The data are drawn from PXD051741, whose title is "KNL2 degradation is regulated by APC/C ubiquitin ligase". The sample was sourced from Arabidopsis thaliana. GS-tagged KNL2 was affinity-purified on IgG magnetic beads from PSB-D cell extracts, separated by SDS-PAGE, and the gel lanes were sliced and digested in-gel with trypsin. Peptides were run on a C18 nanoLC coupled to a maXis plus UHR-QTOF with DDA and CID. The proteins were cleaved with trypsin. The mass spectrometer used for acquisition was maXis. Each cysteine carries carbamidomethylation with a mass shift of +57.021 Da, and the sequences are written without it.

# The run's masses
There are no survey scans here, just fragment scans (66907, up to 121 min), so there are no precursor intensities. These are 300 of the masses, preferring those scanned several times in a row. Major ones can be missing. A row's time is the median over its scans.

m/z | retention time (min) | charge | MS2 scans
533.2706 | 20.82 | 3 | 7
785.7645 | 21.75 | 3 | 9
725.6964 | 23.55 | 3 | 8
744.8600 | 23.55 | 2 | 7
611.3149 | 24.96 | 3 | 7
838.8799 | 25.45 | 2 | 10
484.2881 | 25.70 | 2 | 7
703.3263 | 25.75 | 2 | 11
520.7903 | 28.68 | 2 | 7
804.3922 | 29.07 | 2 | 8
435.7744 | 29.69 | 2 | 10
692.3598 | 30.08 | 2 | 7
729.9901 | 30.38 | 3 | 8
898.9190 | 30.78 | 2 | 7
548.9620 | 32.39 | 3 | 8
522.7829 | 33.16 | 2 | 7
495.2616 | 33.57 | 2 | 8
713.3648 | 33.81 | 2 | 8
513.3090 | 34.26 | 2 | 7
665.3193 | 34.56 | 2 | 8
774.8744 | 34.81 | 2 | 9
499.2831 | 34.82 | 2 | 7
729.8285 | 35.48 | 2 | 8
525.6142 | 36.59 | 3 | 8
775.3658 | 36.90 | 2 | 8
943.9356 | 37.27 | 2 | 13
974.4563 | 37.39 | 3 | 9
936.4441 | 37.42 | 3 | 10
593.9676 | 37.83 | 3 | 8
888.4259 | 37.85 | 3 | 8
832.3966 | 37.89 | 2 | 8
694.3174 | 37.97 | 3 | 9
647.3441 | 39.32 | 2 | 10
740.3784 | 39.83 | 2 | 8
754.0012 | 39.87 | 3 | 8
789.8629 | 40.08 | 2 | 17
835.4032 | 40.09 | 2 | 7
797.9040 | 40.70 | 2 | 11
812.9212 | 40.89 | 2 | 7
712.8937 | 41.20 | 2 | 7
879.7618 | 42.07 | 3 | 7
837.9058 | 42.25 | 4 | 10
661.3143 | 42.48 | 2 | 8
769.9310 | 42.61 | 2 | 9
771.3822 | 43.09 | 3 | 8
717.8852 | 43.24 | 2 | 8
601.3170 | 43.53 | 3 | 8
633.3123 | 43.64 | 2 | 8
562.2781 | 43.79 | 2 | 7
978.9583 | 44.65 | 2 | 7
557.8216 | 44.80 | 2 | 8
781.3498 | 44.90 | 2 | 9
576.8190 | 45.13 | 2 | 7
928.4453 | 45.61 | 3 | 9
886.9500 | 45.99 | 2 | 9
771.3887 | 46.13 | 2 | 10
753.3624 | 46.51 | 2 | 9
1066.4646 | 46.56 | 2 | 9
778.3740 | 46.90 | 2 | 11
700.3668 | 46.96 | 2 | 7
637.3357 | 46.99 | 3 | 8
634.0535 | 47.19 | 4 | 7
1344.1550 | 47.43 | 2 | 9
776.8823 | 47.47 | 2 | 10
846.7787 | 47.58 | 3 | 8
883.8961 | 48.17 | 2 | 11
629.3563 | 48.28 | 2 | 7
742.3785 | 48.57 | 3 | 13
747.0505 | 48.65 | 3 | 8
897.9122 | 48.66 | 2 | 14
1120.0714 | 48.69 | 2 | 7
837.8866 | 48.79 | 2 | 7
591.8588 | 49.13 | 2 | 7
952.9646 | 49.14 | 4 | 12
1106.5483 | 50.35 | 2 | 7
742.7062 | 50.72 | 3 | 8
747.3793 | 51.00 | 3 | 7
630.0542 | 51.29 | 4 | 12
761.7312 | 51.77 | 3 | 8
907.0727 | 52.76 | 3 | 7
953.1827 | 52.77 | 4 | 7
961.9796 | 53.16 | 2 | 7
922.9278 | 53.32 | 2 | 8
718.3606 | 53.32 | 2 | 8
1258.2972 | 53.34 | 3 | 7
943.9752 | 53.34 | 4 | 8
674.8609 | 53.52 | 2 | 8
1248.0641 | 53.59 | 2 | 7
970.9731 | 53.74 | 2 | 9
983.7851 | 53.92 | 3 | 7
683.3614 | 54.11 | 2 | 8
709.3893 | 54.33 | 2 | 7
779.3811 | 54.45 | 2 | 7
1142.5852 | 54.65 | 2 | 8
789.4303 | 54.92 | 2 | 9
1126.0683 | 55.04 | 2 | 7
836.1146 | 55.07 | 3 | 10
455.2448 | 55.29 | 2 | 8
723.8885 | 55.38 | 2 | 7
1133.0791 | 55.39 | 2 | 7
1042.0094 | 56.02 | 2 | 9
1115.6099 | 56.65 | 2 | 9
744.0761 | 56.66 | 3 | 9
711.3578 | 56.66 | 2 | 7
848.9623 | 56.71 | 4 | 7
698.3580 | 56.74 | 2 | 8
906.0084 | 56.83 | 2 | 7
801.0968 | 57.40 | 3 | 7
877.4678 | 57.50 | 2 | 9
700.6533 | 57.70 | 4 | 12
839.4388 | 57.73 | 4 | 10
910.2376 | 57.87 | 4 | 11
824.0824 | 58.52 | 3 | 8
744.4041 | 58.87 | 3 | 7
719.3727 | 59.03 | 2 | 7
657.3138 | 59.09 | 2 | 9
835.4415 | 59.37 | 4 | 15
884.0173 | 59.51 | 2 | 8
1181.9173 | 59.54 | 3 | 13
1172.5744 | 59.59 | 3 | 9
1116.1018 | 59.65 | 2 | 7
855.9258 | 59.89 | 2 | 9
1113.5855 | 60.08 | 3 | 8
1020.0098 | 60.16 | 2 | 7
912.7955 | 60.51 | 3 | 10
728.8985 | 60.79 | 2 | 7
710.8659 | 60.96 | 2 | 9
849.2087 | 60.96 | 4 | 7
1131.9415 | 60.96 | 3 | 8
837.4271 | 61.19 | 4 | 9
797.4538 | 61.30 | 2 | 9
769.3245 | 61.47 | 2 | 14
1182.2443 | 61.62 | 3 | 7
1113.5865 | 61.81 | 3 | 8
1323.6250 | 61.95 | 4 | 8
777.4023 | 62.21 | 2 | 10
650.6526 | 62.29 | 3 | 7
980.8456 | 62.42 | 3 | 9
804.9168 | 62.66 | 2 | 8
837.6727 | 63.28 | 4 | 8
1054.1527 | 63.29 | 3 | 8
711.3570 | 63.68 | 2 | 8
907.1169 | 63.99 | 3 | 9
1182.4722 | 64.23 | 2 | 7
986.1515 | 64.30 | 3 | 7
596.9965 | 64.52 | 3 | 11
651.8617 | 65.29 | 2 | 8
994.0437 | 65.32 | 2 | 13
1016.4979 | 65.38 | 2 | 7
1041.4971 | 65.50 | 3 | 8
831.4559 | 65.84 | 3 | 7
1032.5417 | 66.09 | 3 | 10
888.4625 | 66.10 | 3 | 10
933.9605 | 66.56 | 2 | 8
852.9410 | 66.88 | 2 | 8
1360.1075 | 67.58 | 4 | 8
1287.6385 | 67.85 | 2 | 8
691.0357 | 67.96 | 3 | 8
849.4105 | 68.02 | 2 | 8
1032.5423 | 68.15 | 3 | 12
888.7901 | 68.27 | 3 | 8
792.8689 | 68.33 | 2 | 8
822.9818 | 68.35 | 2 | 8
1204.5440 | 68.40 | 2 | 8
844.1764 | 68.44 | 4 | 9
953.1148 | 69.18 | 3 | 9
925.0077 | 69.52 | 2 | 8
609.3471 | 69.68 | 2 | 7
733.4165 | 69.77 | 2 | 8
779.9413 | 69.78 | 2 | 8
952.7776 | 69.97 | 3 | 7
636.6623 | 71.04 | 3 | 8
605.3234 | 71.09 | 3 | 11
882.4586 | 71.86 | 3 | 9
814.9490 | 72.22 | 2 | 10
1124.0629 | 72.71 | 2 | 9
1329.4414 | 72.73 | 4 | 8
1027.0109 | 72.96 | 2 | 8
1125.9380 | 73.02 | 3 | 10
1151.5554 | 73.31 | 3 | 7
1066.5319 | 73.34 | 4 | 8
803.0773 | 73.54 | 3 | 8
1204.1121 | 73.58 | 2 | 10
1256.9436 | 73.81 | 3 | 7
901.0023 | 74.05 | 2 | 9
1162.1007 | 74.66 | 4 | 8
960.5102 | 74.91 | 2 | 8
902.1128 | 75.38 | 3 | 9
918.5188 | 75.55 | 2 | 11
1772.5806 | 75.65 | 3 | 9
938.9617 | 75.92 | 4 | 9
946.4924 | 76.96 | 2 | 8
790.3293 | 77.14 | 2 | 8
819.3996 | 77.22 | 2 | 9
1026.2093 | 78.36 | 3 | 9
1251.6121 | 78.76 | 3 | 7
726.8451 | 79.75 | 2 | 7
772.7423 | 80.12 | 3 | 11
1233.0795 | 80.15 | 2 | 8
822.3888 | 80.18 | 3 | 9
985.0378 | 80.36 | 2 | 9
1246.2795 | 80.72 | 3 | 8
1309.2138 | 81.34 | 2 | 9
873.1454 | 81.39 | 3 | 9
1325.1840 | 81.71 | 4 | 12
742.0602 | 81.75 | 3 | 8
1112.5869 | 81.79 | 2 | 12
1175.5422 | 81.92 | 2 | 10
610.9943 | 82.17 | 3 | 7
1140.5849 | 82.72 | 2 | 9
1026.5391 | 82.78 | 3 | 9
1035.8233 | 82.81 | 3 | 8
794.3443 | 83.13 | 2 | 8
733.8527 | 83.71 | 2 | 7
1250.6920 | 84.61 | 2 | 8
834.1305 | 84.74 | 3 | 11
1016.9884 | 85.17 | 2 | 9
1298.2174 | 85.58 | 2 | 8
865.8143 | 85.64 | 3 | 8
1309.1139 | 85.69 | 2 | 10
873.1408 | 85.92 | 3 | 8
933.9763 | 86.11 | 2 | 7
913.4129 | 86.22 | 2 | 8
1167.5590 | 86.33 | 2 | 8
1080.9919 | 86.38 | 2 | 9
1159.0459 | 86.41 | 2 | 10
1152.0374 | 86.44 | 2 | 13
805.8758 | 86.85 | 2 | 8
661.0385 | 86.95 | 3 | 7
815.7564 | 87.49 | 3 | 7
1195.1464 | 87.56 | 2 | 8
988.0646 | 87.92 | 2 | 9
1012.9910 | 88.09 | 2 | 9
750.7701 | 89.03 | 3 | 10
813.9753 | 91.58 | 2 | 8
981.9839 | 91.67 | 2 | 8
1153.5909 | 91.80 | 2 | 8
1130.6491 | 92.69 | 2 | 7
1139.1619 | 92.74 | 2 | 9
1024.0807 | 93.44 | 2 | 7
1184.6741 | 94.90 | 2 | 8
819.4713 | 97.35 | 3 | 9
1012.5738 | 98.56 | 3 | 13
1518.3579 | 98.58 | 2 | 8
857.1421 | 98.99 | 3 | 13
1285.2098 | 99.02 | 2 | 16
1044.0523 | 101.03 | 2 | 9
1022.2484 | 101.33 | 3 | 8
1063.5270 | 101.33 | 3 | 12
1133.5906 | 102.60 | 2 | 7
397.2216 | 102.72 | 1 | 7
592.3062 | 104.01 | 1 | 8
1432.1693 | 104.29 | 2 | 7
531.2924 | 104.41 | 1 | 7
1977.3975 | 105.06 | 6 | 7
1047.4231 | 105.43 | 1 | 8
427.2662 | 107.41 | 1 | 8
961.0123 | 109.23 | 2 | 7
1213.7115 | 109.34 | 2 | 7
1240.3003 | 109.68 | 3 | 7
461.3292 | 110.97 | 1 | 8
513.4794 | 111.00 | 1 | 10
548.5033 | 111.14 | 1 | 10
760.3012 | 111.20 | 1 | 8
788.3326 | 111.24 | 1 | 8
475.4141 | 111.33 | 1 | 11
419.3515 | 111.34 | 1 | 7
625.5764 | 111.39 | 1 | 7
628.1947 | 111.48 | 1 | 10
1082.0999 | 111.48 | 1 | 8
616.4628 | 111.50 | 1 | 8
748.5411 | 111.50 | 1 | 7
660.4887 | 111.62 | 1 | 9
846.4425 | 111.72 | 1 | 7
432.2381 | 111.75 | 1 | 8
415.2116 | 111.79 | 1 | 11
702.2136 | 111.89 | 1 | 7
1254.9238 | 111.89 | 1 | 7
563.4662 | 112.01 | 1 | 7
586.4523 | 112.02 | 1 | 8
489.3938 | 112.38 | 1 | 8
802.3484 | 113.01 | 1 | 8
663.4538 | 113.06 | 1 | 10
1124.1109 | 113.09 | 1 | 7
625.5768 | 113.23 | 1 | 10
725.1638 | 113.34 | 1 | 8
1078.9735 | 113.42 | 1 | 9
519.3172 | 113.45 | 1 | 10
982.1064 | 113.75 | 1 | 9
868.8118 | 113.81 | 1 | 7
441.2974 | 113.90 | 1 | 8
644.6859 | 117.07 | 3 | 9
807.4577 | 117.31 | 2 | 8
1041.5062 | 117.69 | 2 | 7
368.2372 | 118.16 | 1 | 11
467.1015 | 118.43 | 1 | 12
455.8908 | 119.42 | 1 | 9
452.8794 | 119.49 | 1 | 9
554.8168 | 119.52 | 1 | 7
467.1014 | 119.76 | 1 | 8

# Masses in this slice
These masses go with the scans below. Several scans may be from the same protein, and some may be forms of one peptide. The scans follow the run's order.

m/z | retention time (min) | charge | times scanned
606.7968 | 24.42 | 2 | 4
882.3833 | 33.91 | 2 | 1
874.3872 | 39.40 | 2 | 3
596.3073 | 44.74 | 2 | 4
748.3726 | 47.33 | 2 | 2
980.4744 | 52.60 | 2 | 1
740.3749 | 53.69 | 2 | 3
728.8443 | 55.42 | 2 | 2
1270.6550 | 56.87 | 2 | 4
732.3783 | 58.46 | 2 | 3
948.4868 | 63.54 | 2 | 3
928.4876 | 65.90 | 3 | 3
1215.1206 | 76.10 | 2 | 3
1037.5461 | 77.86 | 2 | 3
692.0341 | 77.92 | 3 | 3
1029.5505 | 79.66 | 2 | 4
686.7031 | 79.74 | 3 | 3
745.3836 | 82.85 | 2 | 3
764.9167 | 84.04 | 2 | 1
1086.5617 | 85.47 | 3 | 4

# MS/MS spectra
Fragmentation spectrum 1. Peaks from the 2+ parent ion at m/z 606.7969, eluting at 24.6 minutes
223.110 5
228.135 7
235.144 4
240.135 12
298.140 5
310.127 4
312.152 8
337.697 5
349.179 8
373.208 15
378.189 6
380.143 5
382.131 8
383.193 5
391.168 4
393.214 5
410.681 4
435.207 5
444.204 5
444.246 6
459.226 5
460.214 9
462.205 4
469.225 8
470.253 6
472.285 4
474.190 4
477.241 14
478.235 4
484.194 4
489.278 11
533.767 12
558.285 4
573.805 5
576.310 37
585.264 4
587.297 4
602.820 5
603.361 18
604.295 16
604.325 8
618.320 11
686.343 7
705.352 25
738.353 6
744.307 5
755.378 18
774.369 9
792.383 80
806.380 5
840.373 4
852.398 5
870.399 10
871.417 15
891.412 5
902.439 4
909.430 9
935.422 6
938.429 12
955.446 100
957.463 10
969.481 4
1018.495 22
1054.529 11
Matched peaks: 349.179 -> y3, 477.241 -> y4, 576.310 -> y5, 705.352 -> y6, 792.383 -> y7, 955.446 -> y8, 459.226 -> y4-H2O, 460.214 -> y4-NH3, 774.369 -> y7-H2O, 938.429 -> y8-NH3, 469.225 -> y8-H2O++, 240.135 -> b3-H2O, 228.135 -> internal VQ, 380.143 -> internal YSE
Best candidate: ASVYSEVQSSR (prob. 99%)
Probable second peptide in the scan: FPVDHEINSR, 2+, precursor 607.30. Ions: 489.278 -> y4, 618.320 -> y5, 755.378 -> y6, 870.399 -> y7

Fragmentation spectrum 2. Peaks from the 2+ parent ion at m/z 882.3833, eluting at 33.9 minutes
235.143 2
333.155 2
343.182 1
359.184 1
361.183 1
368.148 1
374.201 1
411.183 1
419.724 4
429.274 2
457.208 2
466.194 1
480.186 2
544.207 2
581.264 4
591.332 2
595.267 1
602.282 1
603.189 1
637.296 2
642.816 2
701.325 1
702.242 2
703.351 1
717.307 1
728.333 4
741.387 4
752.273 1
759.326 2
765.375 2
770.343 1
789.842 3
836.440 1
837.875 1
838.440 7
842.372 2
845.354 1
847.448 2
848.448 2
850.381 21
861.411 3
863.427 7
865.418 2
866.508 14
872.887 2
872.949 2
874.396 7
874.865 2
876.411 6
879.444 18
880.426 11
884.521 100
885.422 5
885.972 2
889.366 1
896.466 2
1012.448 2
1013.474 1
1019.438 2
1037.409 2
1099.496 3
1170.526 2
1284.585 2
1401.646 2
Matched peaks: 361.183 -> y3, 581.264 -> y5, 728.333 -> y6, 1012.448 -> y8, 1099.496 -> y9, 1284.585 -> y11, 789.842 -> y13++, 333.155 -> b3, 480.186 -> b4, 889.366 -> b8, 845.354 -> y14-NH3++, 850.381 -> prec-CH4SO++
Best candidate: GQFM(ox)GQSHFFGYEGR (prob. 90%)

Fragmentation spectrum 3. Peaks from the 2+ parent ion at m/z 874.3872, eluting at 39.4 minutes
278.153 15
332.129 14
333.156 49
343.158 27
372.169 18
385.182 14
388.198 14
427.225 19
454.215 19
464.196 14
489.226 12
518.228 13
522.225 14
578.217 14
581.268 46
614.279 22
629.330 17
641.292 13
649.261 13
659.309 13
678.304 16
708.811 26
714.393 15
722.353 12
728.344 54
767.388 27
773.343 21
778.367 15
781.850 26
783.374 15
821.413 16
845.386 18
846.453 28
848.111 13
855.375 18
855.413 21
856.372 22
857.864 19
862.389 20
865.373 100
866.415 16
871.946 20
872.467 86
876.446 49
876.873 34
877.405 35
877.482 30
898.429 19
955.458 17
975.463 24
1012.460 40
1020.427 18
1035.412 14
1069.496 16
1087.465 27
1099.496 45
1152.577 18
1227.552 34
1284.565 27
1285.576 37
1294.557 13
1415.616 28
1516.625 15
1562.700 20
Compared with scan 2, the neutral mass is about 15.99 Da lighter. Recurring here: scan 2's b3, y5, y6, y8, y9 and y11. Moved by the same mass, divided by the ion's charge: that scan's b4 to 464.196, y13++ to 781.850.
Matched peaks: 581.268 -> y5, 728.344 -> y6, 1012.460 -> y8, 1099.496 -> y9, 1227.552 -> y10, 614.279 -> y10++, 1284.565 -> y11, 1415.616 -> y12, 1562.700 -> y13, 781.850 -> y13++, 333.156 -> b3, 464.196 -> b4, 1020.427 -> b9, 1516.625 -> b13, 865.373 -> prec-H2O++, 372.169 -> internal SHF, 489.226 -> internal HFFG, 1285.576 -> y11 iso1
Best candidate: GQFMGQSHFFGYEGR (prob. 99%)

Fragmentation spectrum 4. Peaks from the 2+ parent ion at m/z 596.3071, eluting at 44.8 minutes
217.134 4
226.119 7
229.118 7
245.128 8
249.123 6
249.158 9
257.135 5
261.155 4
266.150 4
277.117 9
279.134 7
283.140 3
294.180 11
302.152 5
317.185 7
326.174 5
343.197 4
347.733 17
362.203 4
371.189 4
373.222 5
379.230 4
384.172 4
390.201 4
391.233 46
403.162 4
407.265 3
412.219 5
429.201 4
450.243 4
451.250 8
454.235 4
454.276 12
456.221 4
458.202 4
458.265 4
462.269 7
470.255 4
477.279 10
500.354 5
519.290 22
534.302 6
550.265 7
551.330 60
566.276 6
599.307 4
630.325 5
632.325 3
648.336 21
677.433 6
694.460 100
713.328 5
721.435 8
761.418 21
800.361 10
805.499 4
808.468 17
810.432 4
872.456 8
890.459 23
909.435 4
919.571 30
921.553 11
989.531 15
Matched peaks: 294.180 -> y2, 391.233 -> y3, 462.269 -> y4, 519.290 -> y5, 648.336 -> y6, 761.418 -> y7, 890.459 -> y8, 989.531 -> y9, 302.152 -> b3, 373.222 -> y3-H2O, 630.325 -> y6-H2O, 872.456 -> y8-H2O, 226.119 -> internal GAP, 371.189 -> internal LEGA
Best candidate: AMVELEGAPFK (prob. 99%)

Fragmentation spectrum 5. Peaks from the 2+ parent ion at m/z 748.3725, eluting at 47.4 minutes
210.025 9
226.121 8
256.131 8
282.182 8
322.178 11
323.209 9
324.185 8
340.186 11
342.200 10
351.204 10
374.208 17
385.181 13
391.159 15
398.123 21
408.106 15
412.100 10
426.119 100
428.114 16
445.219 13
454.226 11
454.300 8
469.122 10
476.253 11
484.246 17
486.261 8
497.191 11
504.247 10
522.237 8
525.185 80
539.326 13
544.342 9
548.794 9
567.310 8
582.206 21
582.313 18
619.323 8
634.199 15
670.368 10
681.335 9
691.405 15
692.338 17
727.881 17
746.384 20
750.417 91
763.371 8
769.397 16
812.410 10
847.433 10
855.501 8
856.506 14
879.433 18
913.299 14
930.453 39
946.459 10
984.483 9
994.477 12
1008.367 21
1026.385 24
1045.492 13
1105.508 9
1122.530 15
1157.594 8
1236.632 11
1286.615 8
Matched peaks: 619.323 -> y5, 847.433 -> y7, 994.477 -> y8, 1122.530 -> y9, 374.208 -> b3, 1105.508 -> y9-NH3
Best candidate: M(ox)LIQM(ox)VETELEK (prob. 90%)

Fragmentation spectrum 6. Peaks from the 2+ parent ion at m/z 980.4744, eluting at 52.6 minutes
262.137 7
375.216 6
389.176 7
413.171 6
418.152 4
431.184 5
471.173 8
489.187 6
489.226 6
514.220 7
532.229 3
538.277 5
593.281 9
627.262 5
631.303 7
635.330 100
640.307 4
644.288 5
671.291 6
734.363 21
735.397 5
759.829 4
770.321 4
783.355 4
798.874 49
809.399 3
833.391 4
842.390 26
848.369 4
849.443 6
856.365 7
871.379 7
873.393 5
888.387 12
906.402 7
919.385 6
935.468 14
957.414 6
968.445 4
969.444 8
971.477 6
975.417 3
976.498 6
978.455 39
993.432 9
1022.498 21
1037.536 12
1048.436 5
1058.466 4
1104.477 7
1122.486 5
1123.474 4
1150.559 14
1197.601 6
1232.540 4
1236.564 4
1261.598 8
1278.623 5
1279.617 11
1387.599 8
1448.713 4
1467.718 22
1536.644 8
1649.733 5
Matched peaks: 856.365 -> y9, 957.414 -> y10, 1104.477 -> y11, 1232.540 -> y12, 798.874 -> y16++, 842.390 -> y17++, 627.262 -> y6-H2O, 833.391 -> y17-H2O++
Best candidate: YISPGPIQFTGPGSDSLSH (prob. 85%)

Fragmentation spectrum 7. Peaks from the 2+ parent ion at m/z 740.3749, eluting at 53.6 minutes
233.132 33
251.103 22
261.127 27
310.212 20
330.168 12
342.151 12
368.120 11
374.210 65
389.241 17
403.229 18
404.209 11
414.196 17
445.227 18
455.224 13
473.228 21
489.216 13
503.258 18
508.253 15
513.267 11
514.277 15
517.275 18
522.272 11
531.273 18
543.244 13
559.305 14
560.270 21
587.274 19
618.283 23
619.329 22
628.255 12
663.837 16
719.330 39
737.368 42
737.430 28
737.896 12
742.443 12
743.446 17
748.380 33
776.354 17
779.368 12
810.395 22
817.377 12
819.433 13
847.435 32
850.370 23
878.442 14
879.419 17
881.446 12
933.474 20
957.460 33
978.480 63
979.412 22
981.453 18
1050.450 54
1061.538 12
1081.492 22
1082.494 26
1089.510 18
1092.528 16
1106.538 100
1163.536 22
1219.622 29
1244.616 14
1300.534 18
Against scan 5, this peptide measures about 16.00 Da lighter. Recurring here: scan 5's b3, y5 and y7. Moved by the same mass: scan 5's y8 to 978.480, y9 to 1106.538.
Matched peaks: 389.241 -> y3, 619.329 -> y5, 847.435 -> y7, 978.480 -> y8, 1106.538 -> y9, 1219.622 -> y10, 261.127 -> b2, 374.210 -> b3, 1089.510 -> y9-NH3, 310.212 -> b3-CH4SO, 233.132 -> a2, 330.168 -> internal VET
Best candidate: M(ox)LIQMVETELEK (prob. 99%)

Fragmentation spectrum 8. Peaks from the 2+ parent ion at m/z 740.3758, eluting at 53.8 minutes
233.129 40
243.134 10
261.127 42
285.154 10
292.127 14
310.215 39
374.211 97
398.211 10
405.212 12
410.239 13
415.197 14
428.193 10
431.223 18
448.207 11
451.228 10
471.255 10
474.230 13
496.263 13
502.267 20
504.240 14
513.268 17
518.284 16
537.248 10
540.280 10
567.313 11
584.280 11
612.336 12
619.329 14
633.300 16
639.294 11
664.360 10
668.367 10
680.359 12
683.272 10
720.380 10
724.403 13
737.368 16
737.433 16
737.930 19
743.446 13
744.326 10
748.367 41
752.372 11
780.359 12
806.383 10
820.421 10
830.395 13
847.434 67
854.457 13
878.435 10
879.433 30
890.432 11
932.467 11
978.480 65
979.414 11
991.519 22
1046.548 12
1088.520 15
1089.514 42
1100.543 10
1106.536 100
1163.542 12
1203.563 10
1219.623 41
The same precursor as scan 7 and at about the same time. Recurring here: scan 7's b2, b3, y5, y7, y8, y9 and y10.
Matched peaks: 518.284 -> y4, 619.329 -> y5, 748.367 -> y6, 847.434 -> y7, 978.480 -> y8, 1106.536 -> y9, 1219.623 -> y10, 261.127 -> b2, 374.211 -> b3, 502.267 -> b4, 633.300 -> b5, 1088.520 -> y9-H2O, 1089.514 -> y9-NH3, 233.129 -> a2, 243.134 -> internal EL
Best candidate: M(ox)LIQMVETELEK (prob. 99%)

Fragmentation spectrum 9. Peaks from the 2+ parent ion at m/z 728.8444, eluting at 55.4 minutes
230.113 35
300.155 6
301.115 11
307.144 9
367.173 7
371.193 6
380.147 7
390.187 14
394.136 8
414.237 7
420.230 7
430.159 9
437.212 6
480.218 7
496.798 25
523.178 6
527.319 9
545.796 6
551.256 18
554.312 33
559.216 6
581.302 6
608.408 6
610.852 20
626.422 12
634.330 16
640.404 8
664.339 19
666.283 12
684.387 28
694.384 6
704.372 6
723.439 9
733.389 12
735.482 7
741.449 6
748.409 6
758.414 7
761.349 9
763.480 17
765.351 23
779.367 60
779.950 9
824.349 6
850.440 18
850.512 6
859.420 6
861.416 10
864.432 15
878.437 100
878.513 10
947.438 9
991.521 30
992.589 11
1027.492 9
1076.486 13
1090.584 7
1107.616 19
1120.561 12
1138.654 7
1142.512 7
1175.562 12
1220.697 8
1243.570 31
Matched peaks: 307.144 -> y2, 420.230 -> y3, 634.330 -> y5, 733.389 -> y6, 864.432 -> y7, 1027.492 -> y8, 1142.512 -> y9, 1243.570 -> y10
Best candidate: NVTDYMVDVICK (prob. 90%)

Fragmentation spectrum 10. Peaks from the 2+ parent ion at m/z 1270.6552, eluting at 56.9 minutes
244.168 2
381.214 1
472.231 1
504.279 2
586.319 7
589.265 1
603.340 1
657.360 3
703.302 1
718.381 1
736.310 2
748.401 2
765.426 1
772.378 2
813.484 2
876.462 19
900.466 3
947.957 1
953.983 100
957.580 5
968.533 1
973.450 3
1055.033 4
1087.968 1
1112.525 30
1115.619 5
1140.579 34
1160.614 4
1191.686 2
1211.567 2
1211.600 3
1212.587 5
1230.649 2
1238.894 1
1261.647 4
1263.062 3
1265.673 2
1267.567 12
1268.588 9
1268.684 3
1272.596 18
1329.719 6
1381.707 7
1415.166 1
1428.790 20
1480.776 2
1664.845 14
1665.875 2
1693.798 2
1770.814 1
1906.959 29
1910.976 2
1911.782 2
Matched peaks: 244.168 -> y2, 586.319 -> y6, 657.360 -> y7, 772.378 -> y8, 1112.525 -> y11, 1211.600 -> y12, 1381.707 -> y14, 1480.776 -> y15, 1664.845 -> y17, 1140.579 -> y23++, 748.401 -> b7, 876.462 -> b8, 1230.649 -> b12, 1329.719 -> b13, 1428.790 -> b14, 472.231 -> y5-NH3, 1055.033 -> y21-NH3++, 1261.647 -> prec-H2O++
Best candidate: LFPGLYGQPSVAVVPDQDAPSSAPK (prob. 99%)

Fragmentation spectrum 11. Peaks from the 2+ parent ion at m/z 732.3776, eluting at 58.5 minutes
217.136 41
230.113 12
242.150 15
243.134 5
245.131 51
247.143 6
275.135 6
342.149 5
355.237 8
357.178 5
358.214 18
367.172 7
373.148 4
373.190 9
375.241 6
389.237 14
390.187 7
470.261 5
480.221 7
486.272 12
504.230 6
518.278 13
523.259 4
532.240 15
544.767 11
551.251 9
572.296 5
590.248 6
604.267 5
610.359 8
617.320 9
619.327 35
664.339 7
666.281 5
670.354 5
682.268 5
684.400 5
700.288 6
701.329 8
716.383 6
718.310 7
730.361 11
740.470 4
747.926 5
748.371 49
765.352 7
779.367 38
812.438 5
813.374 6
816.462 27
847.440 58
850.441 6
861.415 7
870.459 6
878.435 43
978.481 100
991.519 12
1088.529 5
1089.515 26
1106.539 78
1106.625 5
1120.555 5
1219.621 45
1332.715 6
Relative to scan 7, the neutral mass is about 15.99 Da lighter. The peaks in common include scan 7's y3, y5, y7, y8, y9 and y10. Shifted by that mass: that scan's b2 to 245.131, b3 to 358.214.
Matched peaks: 389.237 -> y3, 518.278 -> y4, 619.327 -> y5, 748.371 -> y6, 847.440 -> y7, 978.481 -> y8, 1106.539 -> y9, 1219.621 -> y10, 1332.715 -> y11, 245.131 -> b2, 358.214 -> b3, 486.272 -> b4, 617.320 -> b5, 716.383 -> b6, 730.361 -> y6-H2O, 1088.529 -> y9-H2O, 1089.515 -> y9-NH3, 544.767 -> y9-H2O++, 217.136 -> a2, 242.150 -> internal IQ, 243.134 -> internal EL, 373.190 -> internal IQM
Best candidate: MLIQMVETELEK (prob. 99%)

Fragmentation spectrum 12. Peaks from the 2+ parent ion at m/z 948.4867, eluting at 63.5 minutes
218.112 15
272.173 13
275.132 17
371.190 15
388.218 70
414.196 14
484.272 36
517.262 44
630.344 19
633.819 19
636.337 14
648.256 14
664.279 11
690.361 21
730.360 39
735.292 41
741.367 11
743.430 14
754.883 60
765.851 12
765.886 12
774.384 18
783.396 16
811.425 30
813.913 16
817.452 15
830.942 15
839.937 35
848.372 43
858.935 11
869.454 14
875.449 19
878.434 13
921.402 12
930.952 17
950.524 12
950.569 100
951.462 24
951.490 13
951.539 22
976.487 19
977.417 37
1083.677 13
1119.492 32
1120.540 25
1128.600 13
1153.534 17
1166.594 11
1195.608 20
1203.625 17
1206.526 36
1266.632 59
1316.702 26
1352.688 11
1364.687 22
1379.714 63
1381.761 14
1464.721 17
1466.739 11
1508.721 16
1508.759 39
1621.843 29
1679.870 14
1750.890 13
Matched peaks: 218.112 -> y2, 275.132 -> y3, 388.218 -> y4, 517.262 -> y5, 630.344 -> y6, 743.430 -> y7, 1381.761 -> y13, 869.454 -> y17++, 1266.632 -> b13, 633.819 -> b13++, 1379.714 -> b14, 690.361 -> b14++, 1508.759 -> b15, 754.883 -> b15++, 1621.843 -> b16, 811.425 -> b16++, 839.937 -> b17++, 875.449 -> b18++, 371.190 -> y4-NH3, 921.402 -> b10-H2O
Best candidate: TGPGSDSLSHTLLLELGAQ (prob. 99%)

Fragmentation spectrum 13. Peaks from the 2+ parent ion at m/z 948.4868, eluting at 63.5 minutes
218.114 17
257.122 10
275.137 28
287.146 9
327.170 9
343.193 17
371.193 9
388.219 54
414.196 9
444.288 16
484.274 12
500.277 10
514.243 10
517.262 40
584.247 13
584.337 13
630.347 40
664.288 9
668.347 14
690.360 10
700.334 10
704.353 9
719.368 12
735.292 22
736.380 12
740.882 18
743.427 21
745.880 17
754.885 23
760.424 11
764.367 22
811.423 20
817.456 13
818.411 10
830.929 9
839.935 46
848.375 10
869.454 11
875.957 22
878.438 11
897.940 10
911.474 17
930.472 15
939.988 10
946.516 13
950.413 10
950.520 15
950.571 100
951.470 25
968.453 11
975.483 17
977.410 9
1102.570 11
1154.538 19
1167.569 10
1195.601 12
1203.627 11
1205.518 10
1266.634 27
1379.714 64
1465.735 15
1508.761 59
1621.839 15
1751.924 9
Same precursor as scan 12 and at about the same time. Shared peaks include scan 12's b17++, y2, y3, y4, y5, y6, y7 and y17++.
Matched peaks: 218.114 -> y2, 275.137 -> y3, 388.219 -> y4, 517.262 -> y5, 630.347 -> y6, 743.427 -> y7, 869.454 -> y17++, 1266.634 -> b13, 1379.714 -> b14, 690.360 -> b14++, 1508.761 -> b15, 754.885 -> b15++, 1621.839 -> b16, 811.423 -> b16++, 839.935 -> b17++, 257.122 -> y3-H2O, 371.193 -> y4-NH3, 745.880 -> b15-H2O++, 830.929 -> b17-H2O++
Best candidate: TGPGSDSLSHTLLLELGAQ (prob. 90%)

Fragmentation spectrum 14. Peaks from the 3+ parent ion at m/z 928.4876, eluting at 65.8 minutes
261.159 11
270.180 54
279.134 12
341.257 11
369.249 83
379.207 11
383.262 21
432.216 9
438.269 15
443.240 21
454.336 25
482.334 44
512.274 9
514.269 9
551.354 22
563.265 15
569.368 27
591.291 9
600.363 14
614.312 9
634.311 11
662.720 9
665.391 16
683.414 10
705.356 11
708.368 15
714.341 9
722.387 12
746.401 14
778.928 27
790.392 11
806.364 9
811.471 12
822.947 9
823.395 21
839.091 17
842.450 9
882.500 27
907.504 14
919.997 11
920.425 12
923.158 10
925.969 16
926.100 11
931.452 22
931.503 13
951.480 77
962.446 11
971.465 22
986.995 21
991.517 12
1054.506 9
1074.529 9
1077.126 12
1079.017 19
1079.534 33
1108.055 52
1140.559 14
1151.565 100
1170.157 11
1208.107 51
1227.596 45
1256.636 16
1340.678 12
Matched peaks: 432.216 -> y3, 708.368 -> y5, 823.395 -> y6, 1140.559 -> y9, 1227.596 -> y10, 614.312 -> y10++, 1340.678 -> y11, 951.480 -> y17++, 986.995 -> y18++, 1079.534 -> y20++, 1108.055 -> y21++, 1151.565 -> y22++, 1208.107 -> y23++, 270.180 -> b3, 369.249 -> b4, 482.334 -> b5, 569.368 -> b6, 683.414 -> b8, 811.471 -> b9, 882.500 -> b10, 722.387 -> b16++, 778.928 -> b17++, 907.504 -> b20++, 806.364 -> y6-NH3, 551.354 -> b6-H2O, 665.391 -> b8-H2O, 842.450 -> b19-NH3++, 341.257 -> a4, 454.336 -> a5, 261.159 -> internal LF
Best candidate: IGVVLSGGQAPGGHNVISGLFDYLQER (prob. 99%)

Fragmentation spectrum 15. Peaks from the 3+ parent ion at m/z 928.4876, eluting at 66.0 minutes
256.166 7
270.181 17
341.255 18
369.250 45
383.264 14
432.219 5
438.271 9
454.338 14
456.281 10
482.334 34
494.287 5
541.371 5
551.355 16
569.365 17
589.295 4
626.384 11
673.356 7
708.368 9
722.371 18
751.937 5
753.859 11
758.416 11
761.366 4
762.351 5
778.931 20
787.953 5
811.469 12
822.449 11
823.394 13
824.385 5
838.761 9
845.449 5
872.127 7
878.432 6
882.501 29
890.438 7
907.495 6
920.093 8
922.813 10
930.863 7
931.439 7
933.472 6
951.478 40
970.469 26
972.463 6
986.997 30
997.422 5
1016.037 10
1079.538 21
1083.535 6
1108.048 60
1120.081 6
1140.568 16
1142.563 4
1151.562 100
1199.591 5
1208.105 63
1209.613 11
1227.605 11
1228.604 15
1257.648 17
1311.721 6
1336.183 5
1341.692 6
The same precursor as scan 14 and at about the same time. Recurring here: that scan's y9, y10, y17++, y18++, y20++, y21++, y22++ and y23++.
Matched peaks: 432.219 -> y3, 708.368 -> y5, 823.394 -> y6, 970.469 -> y7, 1140.568 -> y9, 1227.605 -> y10, 951.478 -> y17++, 986.997 -> y18++, 1079.538 -> y20++, 1108.048 -> y21++, 1151.562 -> y22++, 1208.105 -> y23++, 1257.648 -> y24++, 838.761 -> y24+++, 270.181 -> b3, 369.250 -> b4, 482.334 -> b5, 569.365 -> b6, 626.384 -> b7, 811.469 -> b9, 882.501 -> b10, 778.931 -> b17++, 822.449 -> b18++, 907.495 -> b20++, 1120.081 -> b23++, 1142.563 -> y22-H2O++, 1199.591 -> y23-NH3++, 551.355 -> b6-H2O, 341.255 -> a4, 454.338 -> a5, 541.371 -> a6, 922.813 -> prec-NH3+++, 256.166 -> internal GVV, 1228.604 -> y10 iso1
Best candidate: IGVVLSGGQAPGGHNVISGLFDYLQER (prob. 99%)

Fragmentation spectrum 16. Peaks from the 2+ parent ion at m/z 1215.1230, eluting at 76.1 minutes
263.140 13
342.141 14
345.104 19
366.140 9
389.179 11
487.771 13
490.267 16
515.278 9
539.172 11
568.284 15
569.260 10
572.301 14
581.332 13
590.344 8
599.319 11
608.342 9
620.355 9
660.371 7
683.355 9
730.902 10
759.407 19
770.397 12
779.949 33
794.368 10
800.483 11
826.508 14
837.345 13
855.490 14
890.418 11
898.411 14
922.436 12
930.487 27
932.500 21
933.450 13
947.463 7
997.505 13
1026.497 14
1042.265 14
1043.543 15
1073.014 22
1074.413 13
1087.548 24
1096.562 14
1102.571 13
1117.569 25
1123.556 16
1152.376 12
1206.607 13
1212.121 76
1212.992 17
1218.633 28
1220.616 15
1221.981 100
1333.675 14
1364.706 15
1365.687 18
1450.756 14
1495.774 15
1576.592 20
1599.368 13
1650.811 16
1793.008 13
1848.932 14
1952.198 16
Matched peaks: 1333.675 -> y13, 1848.932 -> y17, 1087.548 -> y20++, 581.332 -> b6, 997.505 -> b9, 1096.562 -> b10, 1495.774 -> b15, 1364.706 -> b14-H2O, 1206.607 -> prec-NH3++
Best candidate: LAAPVEEWTVGGTALTALMDVER (prob. 40%)

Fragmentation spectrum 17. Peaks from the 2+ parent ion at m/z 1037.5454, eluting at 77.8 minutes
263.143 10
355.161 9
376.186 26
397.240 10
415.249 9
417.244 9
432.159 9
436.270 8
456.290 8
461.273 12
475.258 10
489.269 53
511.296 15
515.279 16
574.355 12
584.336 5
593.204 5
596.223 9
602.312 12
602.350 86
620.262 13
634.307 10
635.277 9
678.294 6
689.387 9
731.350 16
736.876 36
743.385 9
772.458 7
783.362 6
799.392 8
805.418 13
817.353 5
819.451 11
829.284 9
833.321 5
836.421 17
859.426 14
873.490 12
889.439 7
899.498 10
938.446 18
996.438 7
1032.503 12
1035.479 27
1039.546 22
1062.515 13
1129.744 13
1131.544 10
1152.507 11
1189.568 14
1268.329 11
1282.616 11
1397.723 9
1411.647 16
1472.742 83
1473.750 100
Matched peaks: 417.244 -> y3, 805.418 -> y6, 1062.515 -> y8, 1472.742 -> y12, 736.876 -> y12++, 376.186 -> b3, 489.269 -> b4, 602.350 -> b5, 899.498 -> b8, 1397.723 -> b12, 584.336 -> b5-H2O, 461.273 -> a4, 574.355 -> a5, 1473.750 -> y12 iso1
Best candidate: LFDLLPEAIQEQLM(ox)LER (prob. 99%)

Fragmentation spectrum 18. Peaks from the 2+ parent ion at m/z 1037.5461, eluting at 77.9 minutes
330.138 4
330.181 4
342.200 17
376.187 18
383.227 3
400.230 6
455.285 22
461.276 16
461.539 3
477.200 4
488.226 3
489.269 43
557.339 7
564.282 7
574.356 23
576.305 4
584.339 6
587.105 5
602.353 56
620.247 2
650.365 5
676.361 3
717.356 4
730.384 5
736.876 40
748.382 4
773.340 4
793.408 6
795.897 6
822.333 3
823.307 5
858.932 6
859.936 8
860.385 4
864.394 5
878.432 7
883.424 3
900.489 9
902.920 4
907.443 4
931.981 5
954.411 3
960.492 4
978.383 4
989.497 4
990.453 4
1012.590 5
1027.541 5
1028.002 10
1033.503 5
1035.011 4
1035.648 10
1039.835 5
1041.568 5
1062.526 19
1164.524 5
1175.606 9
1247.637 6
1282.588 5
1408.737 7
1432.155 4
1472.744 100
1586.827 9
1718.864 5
Same precursor as scan 17 and at about the same time. Shared peaks include that scan's b3, b4, b5, y8, y12 and y12++.
Matched peaks: 564.282 -> y4, 1062.526 -> y8, 1175.606 -> y9, 1472.744 -> y12, 736.876 -> y12++, 793.408 -> y13++, 376.187 -> b3, 489.269 -> b4, 602.353 -> b5, 1408.737 -> y12-CH4SO, 584.339 -> b5-H2O, 461.276 -> a4, 342.200 -> internal DLL
Best candidate: LFDLLPEAIQEQLM(ox)LER (prob. 90%)

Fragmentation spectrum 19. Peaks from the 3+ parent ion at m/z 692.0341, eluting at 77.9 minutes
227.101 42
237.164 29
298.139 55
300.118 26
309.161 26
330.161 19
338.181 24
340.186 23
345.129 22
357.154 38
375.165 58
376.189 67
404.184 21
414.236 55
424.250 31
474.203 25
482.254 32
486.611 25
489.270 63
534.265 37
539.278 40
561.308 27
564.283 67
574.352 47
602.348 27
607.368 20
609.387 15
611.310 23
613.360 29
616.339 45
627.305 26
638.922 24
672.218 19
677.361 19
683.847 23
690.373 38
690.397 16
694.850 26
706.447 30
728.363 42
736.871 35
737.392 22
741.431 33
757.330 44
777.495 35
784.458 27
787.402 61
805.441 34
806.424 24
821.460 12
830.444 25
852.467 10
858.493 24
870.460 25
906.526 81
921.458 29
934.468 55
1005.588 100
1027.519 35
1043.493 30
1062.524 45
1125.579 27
The same neutral mass as scan 18, at another charge and at about the same time. Recurring here: scan 18's b3, b4, b5, y4, y8 and y12++.
Matched peaks: 564.283 -> y4, 677.361 -> y5, 934.468 -> y7, 1062.524 -> y8, 736.871 -> y12++, 376.189 -> b3, 489.270 -> b4, 602.348 -> b5, 787.402 -> y6-H2O, 728.363 -> y12-NH3++, 298.139 -> internal PEA, 340.186 -> internal LPE, 539.278 -> internal PEAIQ
Best candidate: LFDLLPEAIQEQLM(ox)LER (prob. 90%)

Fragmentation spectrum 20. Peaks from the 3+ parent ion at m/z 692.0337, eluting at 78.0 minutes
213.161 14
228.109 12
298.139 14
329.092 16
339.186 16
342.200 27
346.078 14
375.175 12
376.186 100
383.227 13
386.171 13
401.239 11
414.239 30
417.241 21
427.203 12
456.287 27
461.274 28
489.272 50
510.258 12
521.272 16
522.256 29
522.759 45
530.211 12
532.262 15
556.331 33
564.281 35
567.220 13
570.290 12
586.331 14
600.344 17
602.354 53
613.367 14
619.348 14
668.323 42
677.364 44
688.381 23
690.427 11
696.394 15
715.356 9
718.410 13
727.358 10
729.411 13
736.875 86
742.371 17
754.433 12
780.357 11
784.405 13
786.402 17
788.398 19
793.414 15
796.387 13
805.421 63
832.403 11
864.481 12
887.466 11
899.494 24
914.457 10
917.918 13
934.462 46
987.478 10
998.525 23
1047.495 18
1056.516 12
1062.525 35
The same precursor as scan 19 and at about the same time. Shared peaks include scan 19's b3, b4, b5, y4, y5, y7, y8 and y12++.
Matched peaks: 417.241 -> y3, 564.281 -> y4, 677.364 -> y5, 339.186 -> y5++, 805.421 -> y6, 934.462 -> y7, 1062.525 -> y8, 736.875 -> y12++, 793.414 -> y13++, 376.186 -> b3, 489.272 -> b4, 602.354 -> b5, 899.494 -> b8, 613.367 -> y5-CH4SO, 788.398 -> y6-NH3, 998.525 -> y8-CH4SO, 522.759 -> y8-H2O++, 784.405 -> y13-H2O++, 461.274 -> a4, 298.139 -> internal PEA, 342.200 -> internal DLL, 668.323 -> internal PEAIQE
Best candidate: LFDLLPEAIQEQLM(ox)LER (prob. 99%)

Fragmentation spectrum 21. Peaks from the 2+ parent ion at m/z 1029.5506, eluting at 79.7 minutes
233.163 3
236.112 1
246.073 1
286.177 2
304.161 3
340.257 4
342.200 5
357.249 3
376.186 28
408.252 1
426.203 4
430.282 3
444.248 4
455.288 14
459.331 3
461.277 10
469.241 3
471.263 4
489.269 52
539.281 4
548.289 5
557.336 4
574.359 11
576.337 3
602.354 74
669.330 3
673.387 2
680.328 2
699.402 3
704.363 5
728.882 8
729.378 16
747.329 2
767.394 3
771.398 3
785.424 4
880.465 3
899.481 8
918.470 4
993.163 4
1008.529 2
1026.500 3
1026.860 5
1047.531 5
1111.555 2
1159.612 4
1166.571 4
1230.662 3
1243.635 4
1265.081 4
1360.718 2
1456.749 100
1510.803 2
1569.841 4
Compared with scan 17, the neutral mass is about 15.99 Da lighter. The peaks in common include that scan's b3, b4, b5 and b8. Moved by the same mass, divided by the ion's charge: that scan's y12 to 1456.749, y12++ to 728.882.
Matched peaks: 304.161 -> y2, 548.289 -> y4, 918.470 -> y7, 1159.612 -> y9, 1230.662 -> y10, 1456.749 -> y12, 728.882 -> y12++, 1569.841 -> y13, 785.424 -> y13++, 376.186 -> b3, 489.269 -> b4, 602.354 -> b5, 699.402 -> b6, 899.481 -> b8, 1510.803 -> b13, 471.263 -> b4-H2O, 233.163 -> a2, 461.277 -> a4, 574.359 -> a5, 342.200 -> internal DLL, 539.281 -> internal PEAIQ
Best candidate: LFDLLPEAIQEQLMLER (prob. 99%)

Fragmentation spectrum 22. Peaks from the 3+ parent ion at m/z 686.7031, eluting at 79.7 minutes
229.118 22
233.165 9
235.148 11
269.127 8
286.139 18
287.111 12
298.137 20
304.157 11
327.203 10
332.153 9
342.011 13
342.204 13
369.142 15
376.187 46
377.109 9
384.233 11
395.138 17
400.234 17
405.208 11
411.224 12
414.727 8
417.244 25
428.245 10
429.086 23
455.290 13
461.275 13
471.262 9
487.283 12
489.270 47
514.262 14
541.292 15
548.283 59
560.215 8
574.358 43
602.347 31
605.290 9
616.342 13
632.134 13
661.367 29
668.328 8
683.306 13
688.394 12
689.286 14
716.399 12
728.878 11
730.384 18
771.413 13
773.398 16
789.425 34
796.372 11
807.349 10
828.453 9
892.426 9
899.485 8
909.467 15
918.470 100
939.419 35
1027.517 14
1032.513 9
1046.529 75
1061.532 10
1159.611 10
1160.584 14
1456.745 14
Same neutral mass as scan 21, at another charge and at about the same time. The peaks in common include that scan's b5, b8, y2, y4, y7, y9, y12 and y12++.
Matched peaks: 304.157 -> y2, 417.244 -> y3, 548.283 -> y4, 661.367 -> y5, 789.425 -> y6, 918.470 -> y7, 1046.529 -> y8, 1159.611 -> y9, 1456.745 -> y12, 728.878 -> y12++, 376.187 -> b3, 489.270 -> b4, 602.347 -> b5, 828.453 -> b7, 899.485 -> b8, 771.413 -> y6-H2O, 471.262 -> b4-H2O, 233.165 -> a2, 461.275 -> a4, 574.358 -> a5, 229.118 -> internal DL, 298.137 -> internal PEA, 342.204 -> internal DLL, 411.224 -> internal LPEA
Best candidate: LFDLLPEAIQEQLMLER (prob. 99%)

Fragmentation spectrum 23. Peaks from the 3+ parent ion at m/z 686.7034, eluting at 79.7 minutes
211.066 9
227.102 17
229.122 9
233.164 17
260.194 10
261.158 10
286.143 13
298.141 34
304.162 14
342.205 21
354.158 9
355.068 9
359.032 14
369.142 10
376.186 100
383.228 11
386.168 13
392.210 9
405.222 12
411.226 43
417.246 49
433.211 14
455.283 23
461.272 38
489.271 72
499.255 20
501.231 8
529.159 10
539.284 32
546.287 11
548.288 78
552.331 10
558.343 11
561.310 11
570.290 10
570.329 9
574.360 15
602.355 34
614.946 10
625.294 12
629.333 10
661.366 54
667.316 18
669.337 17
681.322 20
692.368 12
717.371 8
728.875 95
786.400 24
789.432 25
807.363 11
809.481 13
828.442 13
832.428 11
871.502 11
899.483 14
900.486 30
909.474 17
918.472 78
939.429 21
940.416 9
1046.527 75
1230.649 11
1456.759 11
The same precursor as scan 22 and at about the same time. The peaks in common include that scan's y3, y4, y5, y6, y7, y8, y12 and y12++.
Matched peaks: 304.162 -> y2, 417.246 -> y3, 548.288 -> y4, 661.366 -> y5, 789.432 -> y6, 918.472 -> y7, 1046.527 -> y8, 1230.649 -> y10, 1456.759 -> y12, 728.875 -> y12++, 261.158 -> b2, 376.186 -> b3, 489.271 -> b4, 602.355 -> b5, 828.442 -> b7, 899.483 -> b8, 233.164 -> a2, 461.272 -> a4, 574.360 -> a5, 227.102 -> internal PE, 298.141 -> internal PEA, 342.205 -> internal DLL, 386.168 -> internal QEQ, 411.226 -> internal LPEA, 539.284 -> internal PEAIQ
Best candidate: LFDLLPEAIQEQLMLER (prob. 99%)

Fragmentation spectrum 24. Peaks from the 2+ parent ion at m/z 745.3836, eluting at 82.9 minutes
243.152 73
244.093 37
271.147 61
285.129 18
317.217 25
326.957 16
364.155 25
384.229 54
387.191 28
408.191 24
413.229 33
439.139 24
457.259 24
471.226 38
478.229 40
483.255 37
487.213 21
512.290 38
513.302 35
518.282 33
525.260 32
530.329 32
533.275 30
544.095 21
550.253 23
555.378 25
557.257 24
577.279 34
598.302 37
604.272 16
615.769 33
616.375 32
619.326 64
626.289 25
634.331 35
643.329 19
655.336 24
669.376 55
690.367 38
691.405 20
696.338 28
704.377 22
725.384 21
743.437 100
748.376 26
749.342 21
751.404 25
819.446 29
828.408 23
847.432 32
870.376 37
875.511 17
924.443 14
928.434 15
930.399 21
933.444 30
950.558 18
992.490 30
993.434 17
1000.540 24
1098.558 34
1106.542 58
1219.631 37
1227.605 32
Against scan 11, this peptide measures about 26.01 Da heavier. The peaks in common include scan 11's y4, y5, y6, y7, y9 and y10. Shifted by that mass: scan 11's b2 to 271.147, b3 to 384.229, b4 to 512.290, b5 to 643.329.
Matched peaks: 518.282 -> y4, 619.326 -> y5, 748.376 -> y6, 847.432 -> y7, 1106.542 -> y9, 1219.631 -> y10, 271.147 -> b2, 384.229 -> b3, 512.290 -> b4, 643.329 -> b5, 725.384 -> b6-NH3, 243.152 -> a2
Best candidate: (+26)-MLIQMVETELEK (prob. 85%)

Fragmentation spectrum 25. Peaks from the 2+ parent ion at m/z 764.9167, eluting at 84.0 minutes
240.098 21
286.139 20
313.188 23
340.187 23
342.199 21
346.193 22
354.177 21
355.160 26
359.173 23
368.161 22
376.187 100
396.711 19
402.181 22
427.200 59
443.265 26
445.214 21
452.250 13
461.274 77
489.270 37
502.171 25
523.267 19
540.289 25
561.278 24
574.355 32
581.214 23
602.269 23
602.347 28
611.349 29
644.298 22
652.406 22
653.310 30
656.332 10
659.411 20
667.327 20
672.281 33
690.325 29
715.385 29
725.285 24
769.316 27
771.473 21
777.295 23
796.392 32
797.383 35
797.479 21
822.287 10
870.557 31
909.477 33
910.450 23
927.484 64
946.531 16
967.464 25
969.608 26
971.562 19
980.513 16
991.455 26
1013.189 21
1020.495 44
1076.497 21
Relative to scan 21, the neutral mass is about 529.27 Da lighter. Shared peaks include that scan's b3, b4 and b5. Shifted by that mass: that scan's y12 to 927.484 (y8 here).
Matched peaks: 927.484 -> y8, 376.187 -> b3, 489.270 -> b4, 602.347 -> b5, 909.477 -> y8-H2O, 910.450 -> y8-NH3, 461.274 -> a4
Best candidate: LFDLLPEAIQEQL (prob. 55%)

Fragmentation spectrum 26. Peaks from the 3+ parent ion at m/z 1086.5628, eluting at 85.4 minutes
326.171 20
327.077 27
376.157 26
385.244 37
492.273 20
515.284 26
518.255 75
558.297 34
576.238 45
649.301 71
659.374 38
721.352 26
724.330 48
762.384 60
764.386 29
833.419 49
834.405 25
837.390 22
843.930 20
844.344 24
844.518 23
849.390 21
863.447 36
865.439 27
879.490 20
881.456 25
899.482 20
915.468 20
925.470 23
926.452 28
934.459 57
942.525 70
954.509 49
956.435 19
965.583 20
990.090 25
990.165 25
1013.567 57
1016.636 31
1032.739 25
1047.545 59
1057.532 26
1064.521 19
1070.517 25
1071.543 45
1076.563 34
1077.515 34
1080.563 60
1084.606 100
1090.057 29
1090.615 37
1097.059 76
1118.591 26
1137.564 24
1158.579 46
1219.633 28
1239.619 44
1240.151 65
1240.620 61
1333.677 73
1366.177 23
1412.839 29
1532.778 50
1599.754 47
Matched peaks: 518.255 -> y4, 649.301 -> y5, 762.384 -> y6, 833.419 -> y7, 934.459 -> y8, 1047.545 -> y9, 1118.591 -> y10, 1219.633 -> y11, 1333.677 -> y13, 1158.579 -> y22++, 385.244 -> b4, 942.525 -> b10, 1013.567 -> b11, 1084.606 -> b12, 515.284 -> y9-H2O++, 1080.563 -> prec-H2O+++, 326.171 -> internal PVE
Best candidate: TGLISSVGNLAAPVEEWTVGGTALTALMDVER (prob. 90%)

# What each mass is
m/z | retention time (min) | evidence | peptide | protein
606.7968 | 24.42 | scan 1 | ASVYSEVQSSR | PFP-BETA1
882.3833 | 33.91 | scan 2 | GQFM(ox)GQSHFFGYEGR | PFP-BETA1
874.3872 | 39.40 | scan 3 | GQFMGQSHFFGYEGR | PFP-BETA1
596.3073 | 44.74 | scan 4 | AMVELEGAPFK | PFP-BETA1 (or a close relative)
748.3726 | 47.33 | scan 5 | M(ox)LIQM(ox)VETELEK | PFP-BETA1 (or a close relative)
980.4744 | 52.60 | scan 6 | YISPGPIQFTGPGSDSLSH | PFP-BETA1
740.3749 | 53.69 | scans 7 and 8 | M(ox)LIQMVETELEK | PFP-BETA1 (or a close relative)
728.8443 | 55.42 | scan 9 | NVTDYMVDVICK | PFP-BETA1
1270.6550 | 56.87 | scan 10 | LFPGLYGQPSVAVVPDQDAPSSAPK | PFP-BETA1
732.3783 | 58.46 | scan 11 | MLIQMVETELEK | PFP-BETA1 (or a close relative)
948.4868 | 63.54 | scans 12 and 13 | TGPGSDSLSHTLLLELGAQ | PFP-BETA1
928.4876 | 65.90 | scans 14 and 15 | IGVVLSGGQAPGGHNVISGLFDYLQER | PFP-BETA1
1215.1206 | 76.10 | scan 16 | LAAPVEEWTVGGTALTALMDVER (only a guess) | PFP-BETA1, if the peptide is right
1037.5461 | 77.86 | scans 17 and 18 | LFDLLPEAIQEQLM(ox)LER | PFP-BETA1
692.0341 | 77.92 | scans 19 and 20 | LFDLLPEAIQEQLM(ox)LER | PFP-BETA1
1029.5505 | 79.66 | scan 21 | LFDLLPEAIQEQLMLER | PFP-BETA1
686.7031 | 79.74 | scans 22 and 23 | LFDLLPEAIQEQLMLER | PFP-BETA1
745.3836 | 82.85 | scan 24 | (+26)-MLIQMVETELEK | PFP-BETA1 (or a close relative)
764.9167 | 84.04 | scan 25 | LFDLLPEAIQEQL (uncertain) | PFP-BETA1, if the peptide is right
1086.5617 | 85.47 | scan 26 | TGLISSVGNLAAPVEEWTVGGTALTALMDVER | PFP-BETA1

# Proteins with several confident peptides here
- Scans 1, 2, 3, 4, 5, 6, 7, 8, 9, 10, 11, 12, 13, 14, 15, 17, 18, 19, 20, 21, 22, 23, 24 and 26: 11 peptides of Pyrophosphate--fructose 6-phosphate 1-phosphotransferase subunit beta 1 (PFP-BETA1, Q8W4M5). These scans cover residues 26-36, 71-95, 98-124, 309-320, 377-393, 409-420, 429-443, 471-502, 514-524 and 539-566 of its 566 residues. 2 of the peptides could also come from a close relative. Scans 16 and 25 may belong here too.